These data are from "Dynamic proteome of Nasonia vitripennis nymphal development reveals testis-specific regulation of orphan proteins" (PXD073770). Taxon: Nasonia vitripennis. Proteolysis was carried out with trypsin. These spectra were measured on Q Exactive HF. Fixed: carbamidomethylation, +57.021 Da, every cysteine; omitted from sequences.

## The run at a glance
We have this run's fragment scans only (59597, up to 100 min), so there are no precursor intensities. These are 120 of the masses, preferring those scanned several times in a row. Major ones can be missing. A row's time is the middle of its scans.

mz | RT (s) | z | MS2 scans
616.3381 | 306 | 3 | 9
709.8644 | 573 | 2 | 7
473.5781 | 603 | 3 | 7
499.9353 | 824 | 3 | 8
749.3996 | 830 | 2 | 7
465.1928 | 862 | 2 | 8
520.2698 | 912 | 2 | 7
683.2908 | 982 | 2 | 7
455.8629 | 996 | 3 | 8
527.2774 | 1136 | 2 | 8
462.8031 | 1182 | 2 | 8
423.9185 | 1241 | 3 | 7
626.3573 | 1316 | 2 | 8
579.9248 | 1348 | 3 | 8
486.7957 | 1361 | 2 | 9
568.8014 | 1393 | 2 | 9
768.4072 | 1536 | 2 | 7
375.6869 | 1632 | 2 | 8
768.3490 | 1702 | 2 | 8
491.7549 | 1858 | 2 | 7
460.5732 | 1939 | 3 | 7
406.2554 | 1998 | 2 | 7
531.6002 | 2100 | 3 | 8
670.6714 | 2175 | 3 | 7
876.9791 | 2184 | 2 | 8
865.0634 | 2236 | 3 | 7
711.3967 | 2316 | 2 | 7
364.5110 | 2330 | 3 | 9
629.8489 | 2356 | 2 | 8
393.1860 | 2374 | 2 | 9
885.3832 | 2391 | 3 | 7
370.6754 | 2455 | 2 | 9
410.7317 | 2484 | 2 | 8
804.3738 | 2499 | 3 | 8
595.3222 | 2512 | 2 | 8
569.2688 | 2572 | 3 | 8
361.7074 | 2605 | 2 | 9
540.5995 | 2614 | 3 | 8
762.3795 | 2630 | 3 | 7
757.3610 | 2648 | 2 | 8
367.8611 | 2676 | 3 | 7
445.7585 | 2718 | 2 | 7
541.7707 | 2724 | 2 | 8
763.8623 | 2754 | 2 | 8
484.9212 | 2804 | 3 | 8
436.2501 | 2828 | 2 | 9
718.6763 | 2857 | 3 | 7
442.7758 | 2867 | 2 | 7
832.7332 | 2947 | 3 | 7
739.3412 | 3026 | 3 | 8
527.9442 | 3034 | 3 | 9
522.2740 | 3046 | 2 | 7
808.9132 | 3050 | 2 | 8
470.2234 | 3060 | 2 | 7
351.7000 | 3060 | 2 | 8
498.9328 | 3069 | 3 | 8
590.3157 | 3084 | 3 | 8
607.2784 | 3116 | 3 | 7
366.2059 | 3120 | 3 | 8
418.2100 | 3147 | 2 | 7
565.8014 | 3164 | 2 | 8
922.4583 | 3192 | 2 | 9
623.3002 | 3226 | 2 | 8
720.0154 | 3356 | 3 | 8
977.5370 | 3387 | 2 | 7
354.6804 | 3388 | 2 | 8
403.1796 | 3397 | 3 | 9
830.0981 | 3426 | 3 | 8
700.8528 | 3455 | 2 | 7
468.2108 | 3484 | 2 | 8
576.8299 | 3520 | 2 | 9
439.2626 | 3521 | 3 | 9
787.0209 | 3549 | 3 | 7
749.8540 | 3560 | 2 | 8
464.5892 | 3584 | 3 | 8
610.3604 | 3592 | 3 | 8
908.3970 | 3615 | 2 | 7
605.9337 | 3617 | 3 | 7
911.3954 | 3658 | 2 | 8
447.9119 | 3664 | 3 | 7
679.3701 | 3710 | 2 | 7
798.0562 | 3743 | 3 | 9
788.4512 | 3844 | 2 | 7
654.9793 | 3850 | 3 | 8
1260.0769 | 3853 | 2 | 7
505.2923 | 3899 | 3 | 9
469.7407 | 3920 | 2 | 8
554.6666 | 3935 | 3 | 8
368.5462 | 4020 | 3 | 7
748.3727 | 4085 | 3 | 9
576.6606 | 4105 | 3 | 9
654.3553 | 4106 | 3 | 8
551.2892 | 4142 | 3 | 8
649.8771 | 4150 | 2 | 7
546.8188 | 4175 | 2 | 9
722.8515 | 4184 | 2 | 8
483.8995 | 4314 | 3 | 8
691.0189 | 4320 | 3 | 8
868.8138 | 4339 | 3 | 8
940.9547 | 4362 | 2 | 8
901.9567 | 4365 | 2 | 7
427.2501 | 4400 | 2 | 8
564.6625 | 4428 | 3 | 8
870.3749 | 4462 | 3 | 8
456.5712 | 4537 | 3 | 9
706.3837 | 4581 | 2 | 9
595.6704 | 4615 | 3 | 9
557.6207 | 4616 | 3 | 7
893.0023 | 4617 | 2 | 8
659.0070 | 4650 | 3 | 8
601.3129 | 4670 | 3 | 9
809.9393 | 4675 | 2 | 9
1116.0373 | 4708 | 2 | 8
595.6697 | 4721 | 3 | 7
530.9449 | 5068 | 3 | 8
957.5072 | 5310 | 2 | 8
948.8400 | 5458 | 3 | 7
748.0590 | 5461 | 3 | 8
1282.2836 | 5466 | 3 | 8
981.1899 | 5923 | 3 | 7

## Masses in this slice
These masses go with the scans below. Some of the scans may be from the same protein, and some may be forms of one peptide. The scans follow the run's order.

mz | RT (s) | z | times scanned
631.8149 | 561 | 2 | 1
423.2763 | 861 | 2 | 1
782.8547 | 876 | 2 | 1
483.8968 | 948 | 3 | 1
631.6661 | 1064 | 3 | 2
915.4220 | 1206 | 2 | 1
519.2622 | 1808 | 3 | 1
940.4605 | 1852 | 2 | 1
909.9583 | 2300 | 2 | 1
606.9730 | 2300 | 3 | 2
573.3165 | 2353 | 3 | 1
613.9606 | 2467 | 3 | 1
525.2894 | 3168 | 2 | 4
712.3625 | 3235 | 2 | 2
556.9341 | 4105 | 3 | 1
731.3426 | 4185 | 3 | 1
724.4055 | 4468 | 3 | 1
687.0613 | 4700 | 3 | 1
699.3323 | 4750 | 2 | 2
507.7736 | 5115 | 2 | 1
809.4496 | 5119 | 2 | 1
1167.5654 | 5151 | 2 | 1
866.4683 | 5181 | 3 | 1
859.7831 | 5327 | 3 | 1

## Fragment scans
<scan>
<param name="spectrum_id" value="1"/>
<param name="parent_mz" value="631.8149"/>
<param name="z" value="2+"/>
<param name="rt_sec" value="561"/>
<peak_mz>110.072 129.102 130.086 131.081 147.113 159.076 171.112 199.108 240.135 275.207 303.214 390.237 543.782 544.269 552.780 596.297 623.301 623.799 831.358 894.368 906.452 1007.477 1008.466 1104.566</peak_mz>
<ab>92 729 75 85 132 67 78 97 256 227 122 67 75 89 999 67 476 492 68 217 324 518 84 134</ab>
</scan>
Best candidate: ASPTSSNIDDKK (99%)
Protein: Ran-specific GTPase-activating protein (100120568, A0A7M7LUZ9)
Fragment assignments: {"147.113": "y1", "275.207": "y2", "390.237": "y3", "906.452": "y8", "1104.566": "y10", "552.780": "y10^2", "596.297": "y11^2", "159.076": "b2", "129.102": "y1-18", "130.086": "y1-17", "543.782": "y10-18^2", "544.269": "y10-17^2", "131.081": "a2", "623.301": "prec-17^2", "171.112": "internal PT-28", "199.108": "internal PT", "623.799": "prec-17^2 isotope"}

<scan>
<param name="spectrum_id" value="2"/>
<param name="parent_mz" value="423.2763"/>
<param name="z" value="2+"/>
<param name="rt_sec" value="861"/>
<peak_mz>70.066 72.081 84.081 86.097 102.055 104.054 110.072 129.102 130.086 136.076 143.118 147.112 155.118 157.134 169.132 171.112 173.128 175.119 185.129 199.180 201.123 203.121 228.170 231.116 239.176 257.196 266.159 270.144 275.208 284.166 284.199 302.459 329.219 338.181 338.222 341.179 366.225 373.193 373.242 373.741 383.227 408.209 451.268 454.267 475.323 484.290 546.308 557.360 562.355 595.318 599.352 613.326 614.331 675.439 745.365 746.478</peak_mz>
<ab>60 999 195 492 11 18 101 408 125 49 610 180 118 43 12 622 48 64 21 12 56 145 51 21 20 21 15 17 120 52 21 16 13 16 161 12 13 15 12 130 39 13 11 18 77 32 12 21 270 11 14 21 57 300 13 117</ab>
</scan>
Best candidate: VALSTVKK (99%)
Protein: Macro domain-containing protein (100117741, A0A7M7HFR1)
Fragment assignments: {"147.112": "y1", "275.208": "y2", "475.323": "y4", "562.355": "y5", "675.439": "y6", "338.222": "y6^2", "746.478": "y7", "373.741": "y7^2", "171.112": "b2", "284.199": "b3", "129.102": "y1-18", "130.086": "y1-17", "257.196": "y2-18", "329.219": "y6-18^2", "454.267": "b5-18", "143.118": "a2", "157.134": "internal AL-28", "173.128": "internal LS-28", "185.129": "internal AL", "201.123": "internal LS", "228.170": "internal VK", "72.081": "V immonium", "84.081": "K-17 immonium", "86.097": "L/I immonium"}

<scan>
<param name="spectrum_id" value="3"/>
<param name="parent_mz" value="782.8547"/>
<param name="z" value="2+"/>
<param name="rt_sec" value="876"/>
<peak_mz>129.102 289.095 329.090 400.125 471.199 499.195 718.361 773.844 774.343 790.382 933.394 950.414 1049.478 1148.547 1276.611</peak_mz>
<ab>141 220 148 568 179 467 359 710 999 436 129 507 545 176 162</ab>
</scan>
Best candidate: QCGAVVCGPCSNKK (90%)
Protein: Pleckstrin homology domain-containing family F member 2 (A0A7M7G723)
Fragment assignments: {"790.382": "y7", "950.414": "y8", "1049.478": "y9", "1148.547": "y10", "1276.611": "y12", "289.095": "b2", "129.102": "y1-18", "933.394": "y8-17", "329.090": "b3-17", "400.125": "b4-17", "499.195": "b5-17", "773.844": "prec-18^2", "774.343": "prec-17^2"}

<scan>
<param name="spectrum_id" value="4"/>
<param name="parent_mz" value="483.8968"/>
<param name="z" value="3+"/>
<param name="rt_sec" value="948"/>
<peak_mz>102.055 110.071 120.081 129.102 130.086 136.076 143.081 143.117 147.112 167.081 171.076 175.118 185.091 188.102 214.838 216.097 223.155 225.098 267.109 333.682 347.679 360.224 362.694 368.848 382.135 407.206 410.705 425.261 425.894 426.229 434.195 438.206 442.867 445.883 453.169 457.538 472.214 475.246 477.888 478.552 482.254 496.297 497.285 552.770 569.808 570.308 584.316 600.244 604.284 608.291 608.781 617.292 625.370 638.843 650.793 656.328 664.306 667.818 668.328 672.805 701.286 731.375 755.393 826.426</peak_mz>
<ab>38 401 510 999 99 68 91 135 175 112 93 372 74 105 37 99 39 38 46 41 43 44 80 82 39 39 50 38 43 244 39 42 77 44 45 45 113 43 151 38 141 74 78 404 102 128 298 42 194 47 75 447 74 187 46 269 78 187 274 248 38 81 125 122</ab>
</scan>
Best candidate: NTEHFRQEMTR as its M+1 isotope (99%)
Protein: 2-amino-3-ketobutyrate coenzyme A ligase, mitochondrial (100121329, A0A7M7G9W3)
Fragment assignments: {"175.118": "y1", "407.206": "y3", "664.306": "y5", "410.705": "y6^2", "552.770": "y8^2", "368.848": "y8^3", "617.292": "y9^2", "667.818": "y10^2", "216.097": "b2", "608.291": "y9-18^2", "608.781": "y9-17^2", "188.102": "a2", "477.888": "prec-17^3", "102.055": "E immonium", "110.071": "H immonium", "120.081": "F immonium"}

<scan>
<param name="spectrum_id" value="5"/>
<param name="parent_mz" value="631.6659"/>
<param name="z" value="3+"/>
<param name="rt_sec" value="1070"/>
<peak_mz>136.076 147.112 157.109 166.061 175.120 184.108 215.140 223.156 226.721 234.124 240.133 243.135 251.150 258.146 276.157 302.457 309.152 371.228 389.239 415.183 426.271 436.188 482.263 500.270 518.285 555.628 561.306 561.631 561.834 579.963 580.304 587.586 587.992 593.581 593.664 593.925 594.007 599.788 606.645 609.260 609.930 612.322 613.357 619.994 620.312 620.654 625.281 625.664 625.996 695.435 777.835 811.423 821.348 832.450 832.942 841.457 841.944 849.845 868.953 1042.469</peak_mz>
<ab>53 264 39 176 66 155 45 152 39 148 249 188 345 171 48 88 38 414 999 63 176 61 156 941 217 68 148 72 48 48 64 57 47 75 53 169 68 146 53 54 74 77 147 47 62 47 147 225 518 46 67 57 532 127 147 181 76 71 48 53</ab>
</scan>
Best candidate: NPPPSYDRDRPIGRPR (90%)
Protein: Protein CDV3 homolog (100122091, A0A7M7GFK5)
Fragment assignments: {"175.120": "y1", "695.435": "y6", "426.271": "y7^2", "561.834": "y9^2", "841.457": "y14^2", "561.306": "y14^3", "309.152": "b3", "1042.469": "b9", "599.788": "b10^2", "811.423": "b14^2", "157.109": "y1-18", "832.450": "y14-18^2", "832.942": "y14-17^2", "184.108": "a2", "625.664": "prec-18^3", "625.996": "prec-17^3", "136.076": "Y immonium"}

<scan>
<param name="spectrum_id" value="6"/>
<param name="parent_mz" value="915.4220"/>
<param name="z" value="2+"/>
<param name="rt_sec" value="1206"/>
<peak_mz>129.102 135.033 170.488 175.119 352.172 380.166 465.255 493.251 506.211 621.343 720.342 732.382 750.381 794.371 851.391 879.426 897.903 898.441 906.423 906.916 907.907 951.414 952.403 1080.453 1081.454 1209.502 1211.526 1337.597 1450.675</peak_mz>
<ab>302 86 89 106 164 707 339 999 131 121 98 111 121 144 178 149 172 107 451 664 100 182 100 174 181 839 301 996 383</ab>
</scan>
Best candidate: GAGGHLKEECATLNGCR (99%)
Protein: Macro domain-containing protein (100117741, A0A7M7HFR1)
Fragment assignments: {"175.119": "y1", "506.211": "y4", "720.342": "y6", "951.414": "y8", "1080.453": "y9", "1209.502": "y10", "1337.597": "y11", "1450.675": "y12", "794.371": "y13^2", "851.391": "y15^2", "380.166": "b5", "493.251": "b6", "621.343": "b7", "750.381": "b8", "879.426": "b9", "1211.526": "b12", "732.382": "b8-18", "352.172": "a5", "465.255": "a6", "906.423": "prec-18^2", "906.916": "prec-17^2", "1081.454": "y9 isotope"}

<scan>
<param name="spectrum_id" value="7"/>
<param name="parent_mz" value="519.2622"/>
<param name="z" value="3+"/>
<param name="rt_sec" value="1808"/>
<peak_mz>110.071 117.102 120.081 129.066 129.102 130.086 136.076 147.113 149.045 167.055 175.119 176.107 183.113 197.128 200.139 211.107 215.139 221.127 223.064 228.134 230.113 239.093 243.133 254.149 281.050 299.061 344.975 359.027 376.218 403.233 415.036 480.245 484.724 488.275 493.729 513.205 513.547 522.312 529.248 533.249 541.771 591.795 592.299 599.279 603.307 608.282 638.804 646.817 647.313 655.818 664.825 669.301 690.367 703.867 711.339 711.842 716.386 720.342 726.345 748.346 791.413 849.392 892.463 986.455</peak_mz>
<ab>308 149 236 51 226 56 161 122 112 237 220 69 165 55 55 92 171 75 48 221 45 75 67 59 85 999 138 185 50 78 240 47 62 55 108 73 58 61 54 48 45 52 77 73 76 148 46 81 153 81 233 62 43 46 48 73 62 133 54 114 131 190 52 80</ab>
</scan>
Best candidate: VQISAAHTTEDIDR (99%)
Protein: 2-amino-3-ketobutyrate coenzyme A ligase, mitochondrial (100121329, A0A7M7G9W3)
Fragment assignments: {"175.119": "y1", "403.233": "y3", "748.346": "y6", "849.392": "y7", "986.455": "y8", "493.729": "y8^2", "529.248": "y9^2", "608.282": "y11^2", "664.825": "y12^2", "228.134": "b2", "484.724": "y8-18^2", "599.279": "y11-18^2", "655.818": "y12-18^2", "720.342": "y13-17^2", "211.107": "b2-17", "200.139": "a2", "230.113": "internal SAA", "110.071": "H immonium"}

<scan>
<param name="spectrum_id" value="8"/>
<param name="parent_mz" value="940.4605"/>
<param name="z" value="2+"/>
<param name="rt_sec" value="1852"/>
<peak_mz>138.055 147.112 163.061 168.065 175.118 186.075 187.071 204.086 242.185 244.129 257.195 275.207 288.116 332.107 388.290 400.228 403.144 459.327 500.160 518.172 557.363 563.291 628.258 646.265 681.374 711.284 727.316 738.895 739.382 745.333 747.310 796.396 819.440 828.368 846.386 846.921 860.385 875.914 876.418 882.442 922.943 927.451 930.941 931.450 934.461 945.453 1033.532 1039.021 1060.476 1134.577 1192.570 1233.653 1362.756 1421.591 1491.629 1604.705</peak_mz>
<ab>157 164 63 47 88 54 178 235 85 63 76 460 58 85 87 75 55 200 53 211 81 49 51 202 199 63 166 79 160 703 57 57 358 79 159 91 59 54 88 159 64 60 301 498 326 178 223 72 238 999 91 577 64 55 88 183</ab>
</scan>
Best candidate: unknown
Several fragments fit a peptide of similar m/z: DATDDKVTVDCAEAIKK (2+, m/z 939.96): y1 147.112, b2 187.071, y2 275.207, y3 388.290, b4 403.144, y4 459.327, b5 518.172, b6 646.265, b7 745.333, y7 819.440, b8 846.386, y8 934.461, b9 945.453, y9 1033.532, b10 1060.476, y10 1134.577, y11 1233.653, b14 1491.629, b15 1604.705

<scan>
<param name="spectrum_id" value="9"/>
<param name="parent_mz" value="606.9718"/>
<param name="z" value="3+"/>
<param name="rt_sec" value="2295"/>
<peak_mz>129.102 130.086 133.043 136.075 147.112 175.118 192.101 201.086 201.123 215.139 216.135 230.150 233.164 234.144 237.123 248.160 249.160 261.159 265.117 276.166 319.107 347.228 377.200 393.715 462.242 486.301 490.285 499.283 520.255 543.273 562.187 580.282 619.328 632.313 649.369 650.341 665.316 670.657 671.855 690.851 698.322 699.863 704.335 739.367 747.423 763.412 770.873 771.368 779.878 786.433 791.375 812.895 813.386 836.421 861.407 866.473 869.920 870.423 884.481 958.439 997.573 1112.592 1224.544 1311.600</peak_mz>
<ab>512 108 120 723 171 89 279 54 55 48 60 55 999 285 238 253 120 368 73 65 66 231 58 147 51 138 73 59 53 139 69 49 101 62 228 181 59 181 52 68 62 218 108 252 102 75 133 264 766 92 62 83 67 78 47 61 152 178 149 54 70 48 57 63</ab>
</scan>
Best candidate: FICGTQDIHKELETK (99%)
Protein: 2-amino-3-ketobutyrate coenzyme A ligase, mitochondrial (100121329, A0A7M7G9W3)
Fragment assignments: {"147.112": "y1", "248.160": "y2", "377.200": "y3", "490.285": "y4", "619.328": "y5", "747.423": "y6", "884.481": "y7", "997.573": "y8", "499.283": "y8^2", "1112.592": "y9", "699.863": "y12^2", "779.878": "y13^2", "520.255": "y13^3", "836.421": "y14^2", "261.159": "b2", "665.316": "b11^2", "129.102": "y1-18", "130.086": "y1-17", "230.150": "y2-18", "866.473": "y7-18", "690.851": "y12-18^2", "770.873": "y13-18^2", "771.368": "y13-17^2", "1311.600": "b11-18", "233.164": "a2", "319.107": "internal CGT", "133.043": "C(cam) immonium"}

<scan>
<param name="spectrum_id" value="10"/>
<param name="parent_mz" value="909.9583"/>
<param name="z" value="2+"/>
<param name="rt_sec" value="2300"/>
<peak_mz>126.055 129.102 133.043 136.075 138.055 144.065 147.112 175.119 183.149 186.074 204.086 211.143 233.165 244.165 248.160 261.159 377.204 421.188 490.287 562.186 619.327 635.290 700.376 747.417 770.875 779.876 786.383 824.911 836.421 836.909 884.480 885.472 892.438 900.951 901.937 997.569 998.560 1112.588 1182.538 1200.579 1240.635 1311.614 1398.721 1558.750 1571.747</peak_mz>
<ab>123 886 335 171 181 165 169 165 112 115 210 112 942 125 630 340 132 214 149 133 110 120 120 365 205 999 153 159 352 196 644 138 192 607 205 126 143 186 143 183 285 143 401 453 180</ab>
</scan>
Same neutral mass as scan 9, in a different charge state and at about the same time. Shared peaks include that scan's y4, y5, y6, y7, y8, y9, y13^2 and y14^2.
Best candidate: FICGTQDIHKELETK (99%)
Protein: 2-amino-3-ketobutyrate coenzyme A ligase, mitochondrial (100121329, A0A7M7G9W3)
Fragment assignments: {"147.112": "y1", "248.160": "y2", "377.204": "y3", "490.287": "y4", "619.327": "y5", "747.417": "y6", "884.480": "y7", "997.569": "y8", "1112.588": "y9", "1240.635": "y10", "1398.721": "y12", "1558.750": "y13", "779.876": "y13^2", "836.421": "y14^2", "261.159": "b2", "421.188": "b3", "1200.579": "b10", "1571.747": "b13", "786.383": "b13^2", "836.909": "b14^2", "129.102": "y1-18", "770.875": "y13-18^2", "1311.614": "b11-18", "233.165": "a2", "900.951": "prec-18^2", "133.043": "C(cam) immonium"}

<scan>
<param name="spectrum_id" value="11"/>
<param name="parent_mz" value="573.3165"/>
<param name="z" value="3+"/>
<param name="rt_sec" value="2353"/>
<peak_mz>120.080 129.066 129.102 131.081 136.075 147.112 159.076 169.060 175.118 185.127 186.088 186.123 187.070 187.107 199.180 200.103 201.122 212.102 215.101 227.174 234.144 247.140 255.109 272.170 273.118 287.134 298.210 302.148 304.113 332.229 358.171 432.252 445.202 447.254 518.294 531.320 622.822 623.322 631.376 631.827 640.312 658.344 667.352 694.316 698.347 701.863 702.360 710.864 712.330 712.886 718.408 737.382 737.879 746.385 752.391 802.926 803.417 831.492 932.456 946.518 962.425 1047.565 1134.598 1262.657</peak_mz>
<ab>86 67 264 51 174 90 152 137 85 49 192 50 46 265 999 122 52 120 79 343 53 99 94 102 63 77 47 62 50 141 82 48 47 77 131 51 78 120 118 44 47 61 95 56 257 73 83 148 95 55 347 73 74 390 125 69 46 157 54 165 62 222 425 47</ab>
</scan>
Best candidate: IIASAQSTDISLADGKK (99%)
Protein: 2-amino-3-ketobutyrate coenzyme A ligase, mitochondrial (100121329, A0A7M7G9W3)
Fragment assignments: {"147.112": "y1", "332.229": "y3", "447.254": "y4", "518.294": "y5", "631.376": "y6", "718.408": "y7", "831.492": "y8", "946.518": "y9", "1047.565": "y10", "1134.598": "y11", "1262.657": "y12", "631.827": "y12^2", "667.352": "y13^2", "710.864": "y14^2", "746.385": "y15^2", "802.926": "y16^2", "227.174": "b2", "298.210": "b3", "129.102": "y1-18", "622.822": "y12-18^2", "623.322": "y12-17^2", "658.344": "y13-18^2", "701.863": "y14-18^2", "737.382": "y15-18^2", "737.879": "y15-17^2", "199.180": "a2", "131.081": "internal AS-28", "159.076": "internal AS", "185.127": "internal IA", "186.123": "internal GK", "187.070": "internal AD", "200.103": "internal AQ", "201.122": "internal IS", "287.134": "internal SAQ", "304.113": "internal STD", "358.171": "internal ASAQ", "702.360": "y14-18^2 isotope"}

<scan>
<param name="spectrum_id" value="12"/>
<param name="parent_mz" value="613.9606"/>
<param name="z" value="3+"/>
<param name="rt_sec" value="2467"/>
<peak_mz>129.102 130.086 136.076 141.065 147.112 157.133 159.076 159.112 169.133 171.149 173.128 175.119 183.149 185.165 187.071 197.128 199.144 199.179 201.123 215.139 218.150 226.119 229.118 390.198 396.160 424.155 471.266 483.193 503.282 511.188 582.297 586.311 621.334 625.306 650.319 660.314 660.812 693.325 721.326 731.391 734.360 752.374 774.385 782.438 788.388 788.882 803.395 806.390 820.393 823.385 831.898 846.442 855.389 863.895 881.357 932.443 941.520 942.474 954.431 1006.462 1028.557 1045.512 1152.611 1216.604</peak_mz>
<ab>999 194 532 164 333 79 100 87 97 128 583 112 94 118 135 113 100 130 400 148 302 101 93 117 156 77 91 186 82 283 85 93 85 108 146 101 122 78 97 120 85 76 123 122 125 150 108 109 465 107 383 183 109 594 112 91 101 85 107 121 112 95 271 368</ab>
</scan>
Best candidate: ISGDNHPICPVM(+15.99)LGDAK (99%)
Protein: 2-amino-3-ketobutyrate coenzyme A ligase, mitochondrial (100121329, A0A7M7G9W3)
Fragment assignments: {"147.112": "y1", "218.150": "y2", "390.198": "y4", "503.282": "y5", "650.319": "y6", "846.442": "y8", "1006.462": "y9", "1216.604": "y11", "734.360": "y13^2", "863.895": "y16^2", "201.123": "b2", "721.326": "b7", "129.102": "y1-18", "130.086": "y1-17", "782.438": "y8-64", "942.474": "y9-64", "1152.611": "y11-64", "831.898": "y16-64^2", "855.389": "y16-17^2", "173.128": "a2", "424.155": "internal GDNH"}

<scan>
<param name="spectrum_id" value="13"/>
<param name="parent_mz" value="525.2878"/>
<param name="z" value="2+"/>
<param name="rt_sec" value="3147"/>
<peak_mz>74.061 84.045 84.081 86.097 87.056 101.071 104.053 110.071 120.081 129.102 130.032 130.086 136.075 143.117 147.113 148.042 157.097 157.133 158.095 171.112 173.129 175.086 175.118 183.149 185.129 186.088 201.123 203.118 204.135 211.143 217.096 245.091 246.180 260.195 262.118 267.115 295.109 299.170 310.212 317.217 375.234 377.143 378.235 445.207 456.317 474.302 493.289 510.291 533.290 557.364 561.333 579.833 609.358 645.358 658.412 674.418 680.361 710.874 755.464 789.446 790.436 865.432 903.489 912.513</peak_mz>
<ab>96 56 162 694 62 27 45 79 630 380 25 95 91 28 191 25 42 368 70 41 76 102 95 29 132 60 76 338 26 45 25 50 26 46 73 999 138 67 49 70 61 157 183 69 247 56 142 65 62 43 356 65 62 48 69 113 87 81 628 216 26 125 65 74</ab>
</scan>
Best candidate: M(+15.99)FPTTPLVK (85%)
Protein: UTP--glucose-1-phosphate uridylyltransferase (100122586, A0A7M7GF71)
Fragment assignments: {"147.113": "y1", "246.180": "y2", "456.317": "y4", "557.364": "y5", "658.412": "y6", "755.464": "y7", "378.235": "y7^2", "295.109": "b2", "129.102": "y1-18", "130.086": "y1-17", "267.115": "a2", "493.289": "prec-64^2", "183.149": "internal PL-28", "211.143": "internal PL", "310.212": "internal PLV", "510.291": "internal PTTPL", "609.358": "internal PTTPLV", "74.061": "T immonium", "84.081": "K-17 immonium", "86.097": "L/I immonium", "104.053": "M immonium", "120.081": "F immonium"}

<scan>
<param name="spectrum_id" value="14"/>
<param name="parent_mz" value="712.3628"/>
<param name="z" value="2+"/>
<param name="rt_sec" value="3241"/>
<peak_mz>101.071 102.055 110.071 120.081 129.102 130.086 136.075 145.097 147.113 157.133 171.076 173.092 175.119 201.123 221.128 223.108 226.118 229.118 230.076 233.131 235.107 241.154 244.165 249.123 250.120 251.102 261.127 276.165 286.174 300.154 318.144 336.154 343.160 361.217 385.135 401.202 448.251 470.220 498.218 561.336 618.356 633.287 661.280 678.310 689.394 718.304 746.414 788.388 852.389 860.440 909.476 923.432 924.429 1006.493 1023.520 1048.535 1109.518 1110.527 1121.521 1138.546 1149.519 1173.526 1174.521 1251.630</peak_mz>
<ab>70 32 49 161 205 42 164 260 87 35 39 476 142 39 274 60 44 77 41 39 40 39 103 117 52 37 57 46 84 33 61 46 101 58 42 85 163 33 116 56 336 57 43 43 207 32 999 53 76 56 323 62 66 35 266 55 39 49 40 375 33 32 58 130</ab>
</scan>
Best candidate: TALDNYGAGLSSVR (99%)
Protein: 2-amino-3-ketobutyrate coenzyme A ligase, mitochondrial (100121329, A0A7M7G9W3)
Fragment assignments: {"175.119": "y1", "361.217": "y3", "448.251": "y4", "561.336": "y5", "618.356": "y6", "689.394": "y7", "746.414": "y8", "909.476": "y9", "1023.520": "y10", "1138.546": "y11", "1251.630": "y12", "173.092": "b2", "286.174": "b3", "401.202": "b4", "678.310": "b6", "1006.493": "y10-17", "1121.521": "y11-17", "498.218": "b5-17", "661.280": "b6-17", "718.304": "b7-17", "145.097": "a2", "201.123": "internal LS", "229.118": "internal LD", "230.076": "internal DN", "300.154": "internal ALD", "343.160": "internal LDN", "136.075": "Y immonium"}
Likely also present: TFSYAGFEM(+15.99)QPK (2+, m/z 711.32): y1 147.113, y2 244.165, b2 249.123, b3 336.154, y7 852.389, y8 923.432, y10 1173.526

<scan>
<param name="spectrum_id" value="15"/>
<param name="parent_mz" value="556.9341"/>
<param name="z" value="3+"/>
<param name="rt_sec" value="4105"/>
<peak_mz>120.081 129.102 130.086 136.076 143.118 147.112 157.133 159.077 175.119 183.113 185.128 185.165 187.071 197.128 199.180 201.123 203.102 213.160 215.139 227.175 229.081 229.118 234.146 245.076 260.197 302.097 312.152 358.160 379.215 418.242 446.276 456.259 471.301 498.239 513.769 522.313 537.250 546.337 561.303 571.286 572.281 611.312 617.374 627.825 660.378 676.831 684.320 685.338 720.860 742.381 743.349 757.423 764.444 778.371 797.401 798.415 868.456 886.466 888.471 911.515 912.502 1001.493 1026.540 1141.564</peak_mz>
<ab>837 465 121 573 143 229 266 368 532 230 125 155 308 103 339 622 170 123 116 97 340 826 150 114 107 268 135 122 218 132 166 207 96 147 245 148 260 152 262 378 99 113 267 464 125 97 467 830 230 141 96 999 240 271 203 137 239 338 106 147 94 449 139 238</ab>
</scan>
Best candidate: (+42.01)-ADADLDDFFAKKDR (99%)
Protein: Protein CDV3 homolog (100122091, A0A7M7GFK5)
Fragment assignments: {"175.119": "y1", "418.242": "y3", "546.337": "y4", "617.374": "y5", "764.444": "y6", "911.515": "y7", "456.259": "y7^2", "1026.540": "y8", "513.769": "y8^2", "1141.564": "y9", "571.286": "y9^2", "627.825": "y10^2", "685.338": "y11^2", "720.860": "y12^2", "778.371": "y13^2", "229.081": "b2", "676.831": "y11-17^2", "302.097": "internal DAD", "120.081": "F immonium"}
Likely also present: LDEPVDWIK (2+, m/z 557.79): y1 147.112, b2 229.118, y2 260.197, b3 358.160, y3 446.276, y4 561.303, y6 757.423, y7 886.466, y8 1001.493

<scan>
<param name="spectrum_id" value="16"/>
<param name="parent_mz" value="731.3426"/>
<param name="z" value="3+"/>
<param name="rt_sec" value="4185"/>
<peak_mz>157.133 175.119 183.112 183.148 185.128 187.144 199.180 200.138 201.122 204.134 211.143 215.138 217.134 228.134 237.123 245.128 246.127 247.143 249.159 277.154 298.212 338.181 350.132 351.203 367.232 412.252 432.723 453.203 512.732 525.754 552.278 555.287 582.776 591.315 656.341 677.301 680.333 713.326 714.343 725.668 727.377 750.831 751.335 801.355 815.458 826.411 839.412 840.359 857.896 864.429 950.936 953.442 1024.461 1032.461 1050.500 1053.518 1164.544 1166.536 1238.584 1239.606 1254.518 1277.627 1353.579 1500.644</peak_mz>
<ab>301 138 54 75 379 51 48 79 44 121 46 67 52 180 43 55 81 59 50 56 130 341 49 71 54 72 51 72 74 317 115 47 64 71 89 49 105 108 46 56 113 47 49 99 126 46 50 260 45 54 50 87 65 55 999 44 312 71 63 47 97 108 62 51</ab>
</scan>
Best candidate: KYDALTFVDDCHATGFFGK (99%)
Protein: 2-amino-3-ketobutyrate coenzyme A ligase, mitochondrial (100121329, A0A7M7G9W3)
Fragment assignments: {"204.134": "y2", "351.203": "y3", "555.287": "y5", "656.341": "y6", "727.377": "y7", "864.429": "y8", "432.723": "y8^2", "1024.461": "y9", "512.732": "y9^2", "1254.518": "y11", "1353.579": "y12", "677.301": "y12^2", "1500.644": "y13", "750.831": "y13^2", "801.355": "y14^2", "857.896": "y15^2", "950.936": "y17^2", "1032.461": "y18^2", "591.315": "b5", "1053.518": "b9", "725.668": "prec-17^3", "350.132": "internal YDA", "751.335": "y13^2 isotope"}
Likely also present: AILNPLCQVDYR (2+, m/z 731.38): y1 175.119, b2 185.128, b3 298.212, y2 338.181, b4 412.252, y4 552.278, y5 680.333, y8 1050.500, y9 1164.544, y10 1277.627

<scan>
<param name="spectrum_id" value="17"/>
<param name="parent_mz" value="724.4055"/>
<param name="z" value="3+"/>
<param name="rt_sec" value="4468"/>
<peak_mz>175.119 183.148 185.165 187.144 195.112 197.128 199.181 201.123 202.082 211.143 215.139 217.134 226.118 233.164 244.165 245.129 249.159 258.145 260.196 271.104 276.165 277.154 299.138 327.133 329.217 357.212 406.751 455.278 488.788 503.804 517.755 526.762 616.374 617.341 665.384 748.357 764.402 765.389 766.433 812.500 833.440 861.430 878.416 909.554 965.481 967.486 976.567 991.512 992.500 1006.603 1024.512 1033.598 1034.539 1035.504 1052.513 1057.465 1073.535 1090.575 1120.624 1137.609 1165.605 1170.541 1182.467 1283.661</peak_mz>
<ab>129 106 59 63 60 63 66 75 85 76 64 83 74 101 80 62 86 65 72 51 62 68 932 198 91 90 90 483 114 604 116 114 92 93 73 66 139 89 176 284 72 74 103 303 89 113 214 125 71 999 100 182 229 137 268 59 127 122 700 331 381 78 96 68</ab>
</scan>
Best candidate: SRPYLFSNSLPPPVVATGIR (90%)
Protein: 2-amino-3-ketobutyrate coenzyme A ligase, mitochondrial (100121329, A0A7M7G9W3)
Fragment assignments: {"175.119": "y1", "616.374": "y6", "812.500": "y8", "406.751": "y8^2", "909.554": "y9", "455.278": "y9^2", "1006.603": "y10", "503.804": "y10^2", "617.341": "b5", "764.402": "b6", "965.481": "b8", "1052.513": "b9", "526.762": "b9^2", "1165.605": "b10", "833.440": "b7-18", "517.755": "b9-18^2", "1024.512": "a9", "1137.609": "a10", "183.148": "internal LP-28", "195.112": "internal PP", "197.128": "internal PV", "201.123": "internal SL", "202.082": "internal SN", "211.143": "internal LP", "249.159": "internal YL-28", "277.154": "internal YL"}
Likely also present: YYSGPLTYEILK (2+, m/z 723.88): y2 260.196, b2 327.133, y5 665.384, y6 766.433, y8 976.567, y10 1120.624

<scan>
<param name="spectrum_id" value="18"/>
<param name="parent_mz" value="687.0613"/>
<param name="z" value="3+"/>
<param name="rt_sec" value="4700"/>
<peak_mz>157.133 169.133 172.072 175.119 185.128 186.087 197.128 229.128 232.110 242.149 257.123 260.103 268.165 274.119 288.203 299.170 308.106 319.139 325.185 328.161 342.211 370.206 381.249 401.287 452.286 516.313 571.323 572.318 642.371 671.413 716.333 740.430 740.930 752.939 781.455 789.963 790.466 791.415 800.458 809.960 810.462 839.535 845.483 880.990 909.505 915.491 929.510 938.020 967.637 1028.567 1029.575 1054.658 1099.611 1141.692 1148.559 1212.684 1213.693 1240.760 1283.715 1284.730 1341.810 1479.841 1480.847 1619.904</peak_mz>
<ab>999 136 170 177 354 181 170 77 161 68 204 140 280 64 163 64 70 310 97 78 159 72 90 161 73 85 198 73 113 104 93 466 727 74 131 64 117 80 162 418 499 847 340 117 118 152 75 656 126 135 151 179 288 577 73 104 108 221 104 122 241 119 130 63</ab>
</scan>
Best candidate: ALGGAAGGYTVSSKPLIDLLR (90%)
Protein: 2-amino-3-ketobutyrate coenzyme A ligase, mitochondrial (100121329, A0A7M7G9W3)
Fragment assignments: {"175.119": "y1", "288.203": "y2", "401.287": "y3", "516.313": "y4", "839.535": "y7", "967.637": "y8", "1054.658": "y9", "1141.692": "y10", "1240.760": "y11", "1341.810": "y12", "671.413": "y12^2", "752.939": "y13^2", "781.455": "y14^2", "809.960": "y15^2", "845.483": "y16^2", "880.990": "y17^2", "909.505": "y18^2", "938.020": "y19^2", "185.128": "b2", "242.149": "b3", "299.170": "b4", "370.206": "b5", "929.510": "y19-17^2", "157.133": "a2", "342.211": "a5", "186.087": "internal GGA", "257.123": "internal GGAA", "810.462": "y15^2 isotope"}
Likely also present: NGFCVPVAIALDTKGPEIR (3+, m/z 686.37): b2 172.072, b3 319.139, y7 800.458, y8 915.491, y9 1028.567, y10 1099.611, y14 1479.841

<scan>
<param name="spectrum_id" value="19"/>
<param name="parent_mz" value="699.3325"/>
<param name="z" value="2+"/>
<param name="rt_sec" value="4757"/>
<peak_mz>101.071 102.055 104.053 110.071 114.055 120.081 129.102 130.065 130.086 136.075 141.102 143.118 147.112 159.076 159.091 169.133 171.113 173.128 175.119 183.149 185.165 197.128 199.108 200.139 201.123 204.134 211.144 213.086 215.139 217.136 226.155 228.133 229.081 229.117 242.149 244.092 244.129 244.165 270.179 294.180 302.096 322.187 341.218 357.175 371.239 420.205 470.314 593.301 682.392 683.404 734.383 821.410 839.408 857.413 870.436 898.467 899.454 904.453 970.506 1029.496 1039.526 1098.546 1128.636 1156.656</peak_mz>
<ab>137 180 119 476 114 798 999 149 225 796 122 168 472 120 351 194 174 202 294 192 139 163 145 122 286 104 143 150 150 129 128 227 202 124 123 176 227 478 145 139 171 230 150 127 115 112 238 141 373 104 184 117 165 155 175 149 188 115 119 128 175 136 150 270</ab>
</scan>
Relative to scan 15, this peptide measures about 271.13 Da lighter. Shared peaks include that scan's b2. Shifted by that mass: that scan's y3 to 147.112 (y1 here), y9 to 870.436 (y7 here).
Best candidate: (+42.01)-ADADLDDFFAKK (90%)
Protein: Protein CDV3 homolog (100122091, A0A7M7GFK5)
Fragment assignments: {"147.112": "y1", "870.436": "y7", "1098.546": "y9", "114.055": "b1", "229.081": "b2", "129.102": "y1-18", "130.086": "y1-17", "120.081": "F immonium"}

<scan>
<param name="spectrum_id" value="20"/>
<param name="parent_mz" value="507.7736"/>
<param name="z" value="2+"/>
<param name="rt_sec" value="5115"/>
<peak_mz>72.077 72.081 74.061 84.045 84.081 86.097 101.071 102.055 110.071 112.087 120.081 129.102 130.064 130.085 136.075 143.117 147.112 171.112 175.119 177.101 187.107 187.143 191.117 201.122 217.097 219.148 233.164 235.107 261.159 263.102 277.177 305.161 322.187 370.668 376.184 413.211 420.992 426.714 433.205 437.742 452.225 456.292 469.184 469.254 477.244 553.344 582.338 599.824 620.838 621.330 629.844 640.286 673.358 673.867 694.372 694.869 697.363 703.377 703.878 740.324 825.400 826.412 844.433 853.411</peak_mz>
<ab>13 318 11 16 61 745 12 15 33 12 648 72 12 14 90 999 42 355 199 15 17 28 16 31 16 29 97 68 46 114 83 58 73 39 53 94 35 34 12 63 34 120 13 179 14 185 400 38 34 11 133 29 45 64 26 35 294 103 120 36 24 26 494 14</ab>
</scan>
Best candidate: AVFDLFFR (99%)
Protein: Nicotinate phosphoribosyltransferase (A0A7M7QE81)
Fragment assignments: {"175.119": "y1", "322.187": "y2", "469.254": "y3", "582.338": "y4", "697.363": "y5", "844.433": "y6", "171.112": "b2", "433.205": "b4", "305.161": "y2-17", "452.225": "y3-17", "143.117": "a2", "233.164": "internal LF-28", "235.107": "internal FD-28", "261.159": "internal LF", "263.102": "internal FD", "376.184": "internal FDL", "72.081": "V immonium", "86.097": "L/I immonium", "112.087": "R-17 immonium", "120.081": "F immonium"}

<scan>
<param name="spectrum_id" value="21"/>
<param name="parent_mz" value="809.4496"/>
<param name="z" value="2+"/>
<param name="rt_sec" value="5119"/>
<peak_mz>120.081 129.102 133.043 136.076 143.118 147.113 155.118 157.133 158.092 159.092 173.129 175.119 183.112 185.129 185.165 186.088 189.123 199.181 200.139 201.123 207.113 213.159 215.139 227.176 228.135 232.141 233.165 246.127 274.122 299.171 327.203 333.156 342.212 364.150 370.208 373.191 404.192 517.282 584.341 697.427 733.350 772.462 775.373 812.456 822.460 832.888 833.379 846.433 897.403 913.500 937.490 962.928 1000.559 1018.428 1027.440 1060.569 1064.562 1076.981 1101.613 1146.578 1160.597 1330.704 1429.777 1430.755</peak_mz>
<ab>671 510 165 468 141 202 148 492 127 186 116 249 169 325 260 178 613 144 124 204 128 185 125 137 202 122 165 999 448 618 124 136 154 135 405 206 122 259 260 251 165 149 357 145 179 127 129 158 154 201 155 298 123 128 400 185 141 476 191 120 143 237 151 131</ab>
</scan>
Best candidate: AINAFTDIGKELGVIG (99%)
Protein: 2-amino-3-ketobutyrate coenzyme A ligase, mitochondrial (100121329, A0A7M7G9W3)
Fragment assignments: {"189.123": "y2", "772.462": "y8", "1000.559": "y10", "1101.613": "y11", "185.129": "b2", "299.171": "b3", "370.208": "b4", "517.282": "b5", "733.350": "b7", "846.433": "b8", "1160.597": "b11", "1330.704": "b13", "1429.777": "b14", "327.203": "y4-18", "697.427": "y7-18", "157.133": "a2", "342.212": "a4", "333.156": "internal NAF", "364.150": "internal FTD", "120.081": "F immonium"}

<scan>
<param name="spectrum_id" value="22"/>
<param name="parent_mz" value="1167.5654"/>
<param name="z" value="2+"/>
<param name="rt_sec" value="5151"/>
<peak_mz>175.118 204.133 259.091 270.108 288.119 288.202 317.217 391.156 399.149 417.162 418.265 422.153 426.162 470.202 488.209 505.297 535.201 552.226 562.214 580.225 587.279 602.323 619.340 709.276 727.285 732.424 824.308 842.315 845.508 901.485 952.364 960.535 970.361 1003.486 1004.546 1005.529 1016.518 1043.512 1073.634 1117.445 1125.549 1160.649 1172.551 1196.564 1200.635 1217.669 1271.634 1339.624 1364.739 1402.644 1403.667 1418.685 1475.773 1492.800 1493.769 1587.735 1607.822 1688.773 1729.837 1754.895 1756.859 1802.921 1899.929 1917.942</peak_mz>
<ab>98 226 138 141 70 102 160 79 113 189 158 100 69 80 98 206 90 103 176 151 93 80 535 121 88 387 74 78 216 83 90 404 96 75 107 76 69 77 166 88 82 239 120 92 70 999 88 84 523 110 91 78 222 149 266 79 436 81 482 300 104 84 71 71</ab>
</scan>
Best candidate: GTEEYFDQFGSIDIINSTLGK (99%)
Protein: 2-amino-3-ketobutyrate coenzyme A ligase, mitochondrial (100121329, A0A7M7G9W3)
Fragment assignments: {"204.133": "y2", "317.217": "y3", "418.265": "y4", "505.297": "y5", "619.340": "y6", "732.424": "y7", "845.508": "y8", "960.535": "y9", "1160.649": "y11", "1217.669": "y12", "1364.739": "y13", "1492.800": "y14", "1607.822": "y15", "1754.895": "y16", "1917.942": "y17", "288.119": "b3", "417.162": "b4", "580.225": "b5", "727.285": "b6", "842.315": "b7", "1117.445": "b9", "1200.635": "y12-17", "1475.773": "y14-17", "1899.929": "y17-18", "270.108": "b3-18", "399.149": "b4-18", "562.214": "b5-18", "709.276": "b6-18", "824.308": "b7-18", "952.364": "b8-18", "552.226": "a5", "259.091": "internal EE", "422.153": "internal EEY", "426.162": "internal YFD"}

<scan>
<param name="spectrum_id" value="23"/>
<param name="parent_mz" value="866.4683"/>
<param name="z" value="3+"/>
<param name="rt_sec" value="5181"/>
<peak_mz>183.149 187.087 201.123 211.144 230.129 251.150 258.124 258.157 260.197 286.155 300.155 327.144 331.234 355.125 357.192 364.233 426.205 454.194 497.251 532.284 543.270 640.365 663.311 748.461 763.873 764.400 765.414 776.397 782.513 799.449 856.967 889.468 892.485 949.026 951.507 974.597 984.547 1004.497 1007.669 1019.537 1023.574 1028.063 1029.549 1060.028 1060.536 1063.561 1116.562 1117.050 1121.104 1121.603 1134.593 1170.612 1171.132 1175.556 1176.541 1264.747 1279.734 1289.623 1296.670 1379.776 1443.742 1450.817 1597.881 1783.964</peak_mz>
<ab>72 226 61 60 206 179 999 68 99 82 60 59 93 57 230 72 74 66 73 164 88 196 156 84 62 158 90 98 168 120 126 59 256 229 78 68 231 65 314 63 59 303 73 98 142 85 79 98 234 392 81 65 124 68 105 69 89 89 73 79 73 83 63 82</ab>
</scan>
Best candidate: AWVWSALADFADEQPKPQLLAIK (90%)
Protein: Ran-specific GTPase-activating protein (100120568, A0A7M7LUZ9)
Fragment assignments: {"260.197": "y2", "331.234": "y3", "782.513": "y7", "1007.669": "y9", "1264.747": "y11", "1379.776": "y12", "1450.817": "y13", "1597.881": "y14", "799.449": "y14^2", "856.967": "y15^2", "1783.964": "y16", "892.485": "y16^2", "949.026": "y17^2", "984.547": "y18^2", "1028.063": "y19^2", "1121.104": "y20^2", "258.124": "b2", "357.192": "b3", "543.270": "b4", "1019.537": "y19-17^2", "230.129": "a2", "286.155": "internal WV", "300.155": "internal LAD", "1121.603": "y20^2 isotope"}

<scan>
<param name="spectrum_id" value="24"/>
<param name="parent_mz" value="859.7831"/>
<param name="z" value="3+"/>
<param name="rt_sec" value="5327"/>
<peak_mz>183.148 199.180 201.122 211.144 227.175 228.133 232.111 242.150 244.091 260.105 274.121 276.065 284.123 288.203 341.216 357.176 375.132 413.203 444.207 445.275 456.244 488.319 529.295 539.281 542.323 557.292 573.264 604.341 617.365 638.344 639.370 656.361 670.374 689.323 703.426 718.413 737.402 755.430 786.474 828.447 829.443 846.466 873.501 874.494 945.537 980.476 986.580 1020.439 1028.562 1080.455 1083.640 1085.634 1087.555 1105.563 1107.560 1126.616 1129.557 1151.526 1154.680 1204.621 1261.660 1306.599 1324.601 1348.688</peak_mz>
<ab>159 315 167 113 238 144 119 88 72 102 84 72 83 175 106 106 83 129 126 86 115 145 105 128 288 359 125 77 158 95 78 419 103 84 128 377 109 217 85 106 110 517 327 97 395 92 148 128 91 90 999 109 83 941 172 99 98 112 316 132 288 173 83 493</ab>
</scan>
Best candidate: LIATDGVFSM(+15.99)DGTVAPLSDIINLAK (90%)
Protein: 2-amino-3-ketobutyrate coenzyme A ligase, mitochondrial (100121329, A0A7M7G9W3)
Fragment assignments: {"445.275": "y4", "786.474": "y7", "873.501": "y8", "986.580": "y9", "1083.640": "y10", "542.323": "y10^2", "1154.680": "y11", "227.175": "b2", "670.374": "b7", "1324.601": "b13", "201.122": "y2-17", "1306.599": "b13-18", "199.180": "a2", "341.216": "internal IIN", "413.203": "internal PLSD", "456.244": "internal DIIN", "639.370": "internal PLSDII"}

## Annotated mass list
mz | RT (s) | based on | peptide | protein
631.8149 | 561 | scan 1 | ASPTSSNIDDKK | Ran-specific GTPase-activating protein (A0A7M7LUZ9)
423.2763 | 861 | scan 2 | VALSTVKK | Macro domain-containing protein (A0A7M7HFR1)
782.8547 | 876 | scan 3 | QCGAVVCGPCSNKK | Pleckstrin homology domain-containing family F member 2 (A0A7M7G723)
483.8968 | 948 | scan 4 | NTEHFRQEMTR as its M+1 isotope | 2-amino-3-ketobutyrate coenzyme A ligase, mitochondrial (A0A7M7G9W3)
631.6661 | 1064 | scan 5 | NPPPSYDRDRPIGRPR | Protein CDV3 homolog (A0A7M7GFK5)
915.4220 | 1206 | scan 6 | GAGGHLKEECATLNGCR | Macro domain-containing protein (A0A7M7HFR1)
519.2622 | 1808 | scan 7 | VQISAAHTTEDIDR | 2-amino-3-ketobutyrate coenzyme A ligase, mitochondrial (A0A7M7G9W3)
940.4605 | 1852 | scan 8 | not assigned | -
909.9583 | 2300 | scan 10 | FICGTQDIHKELETK | 2-amino-3-ketobutyrate coenzyme A ligase, mitochondrial (A0A7M7G9W3)
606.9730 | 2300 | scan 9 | FICGTQDIHKELETK | 2-amino-3-ketobutyrate coenzyme A ligase, mitochondrial (A0A7M7G9W3)
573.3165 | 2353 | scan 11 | IIASAQSTDISLADGKK | 2-amino-3-ketobutyrate coenzyme A ligase, mitochondrial (A0A7M7G9W3)
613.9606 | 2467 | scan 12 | ISGDNHPICPVM(+15.99)LGDAK | 2-amino-3-ketobutyrate coenzyme A ligase, mitochondrial (A0A7M7G9W3)
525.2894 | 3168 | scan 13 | M(+15.99)FPTTPLVK | UTP--glucose-1-phosphate uridylyltransferase (A0A7M7GF71)
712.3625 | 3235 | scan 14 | TALDNYGAGLSSVR | 2-amino-3-ketobutyrate coenzyme A ligase, mitochondrial (A0A7M7G9W3)
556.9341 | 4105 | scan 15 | (+42.01)-ADADLDDFFAKKDR | Protein CDV3 homolog (A0A7M7GFK5)
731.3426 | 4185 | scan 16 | KYDALTFVDDCHATGFFGK | 2-amino-3-ketobutyrate coenzyme A ligase, mitochondrial (A0A7M7G9W3)
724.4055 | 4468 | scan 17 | SRPYLFSNSLPPPVVATGIR | 2-amino-3-ketobutyrate coenzyme A ligase, mitochondrial (A0A7M7G9W3)
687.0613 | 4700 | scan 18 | ALGGAAGGYTVSSKPLIDLLR | 2-amino-3-ketobutyrate coenzyme A ligase, mitochondrial (A0A7M7G9W3)
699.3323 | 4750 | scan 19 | (+42.01)-ADADLDDFFAKK | Protein CDV3 homolog (A0A7M7GFK5)
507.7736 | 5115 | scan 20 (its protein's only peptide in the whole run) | AVFDLFFR | Nicotinate phosphoribosyltransferase (A0A7M7QE81) (rests on one peptide)
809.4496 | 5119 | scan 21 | AINAFTDIGKELGVIG | 2-amino-3-ketobutyrate coenzyme A ligase, mitochondrial (A0A7M7G9W3)
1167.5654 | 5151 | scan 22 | GTEEYFDQFGSIDIINSTLGK | 2-amino-3-ketobutyrate coenzyme A ligase, mitochondrial (A0A7M7G9W3)
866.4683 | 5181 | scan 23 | AWVWSALADFADEQPKPQLLAIK | Ran-specific GTPase-activating protein (A0A7M7LUZ9)
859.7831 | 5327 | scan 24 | LIATDGVFSM(+15.99)DGTVAPLSDIINLAK | 2-amino-3-ketobutyrate coenzyme A ligase, mitochondrial (A0A7M7G9W3)

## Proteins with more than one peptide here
- Scans 1 and 23: 2 peptides of Ran-specific GTPase-activating protein (100120568, A0A7M7LUZ9). These scans cover residues 130-152 and 211-222 of its 254 residues.
- Scans 2 and 6: 2 peptides of Macro domain-containing protein (100117741, A0A7M7HFR1). These scans cover residues 146-162 and 232-239 of its 277 residues.
- Scans 4, 7, 9, 10, 11, 12, 14, 16, 17, 18, 21, 22 and 24: 12 peptides of 2-amino-3-ketobutyrate coenzyme A ligase, mitochondrial (100121329, A0A7M7G9W3). These scans cover residues 42-58, 82-110, 190-233, 237-278, 281-300, 318-328, 333-349 and 382-411 of its 411 residues.
- Scans 5, 15 and 19: 3 peptides of Protein CDV3 homolog (100122091, A0A7M7GFK5). These scans cover residues 2-15 and 163-178 of its 257 residues.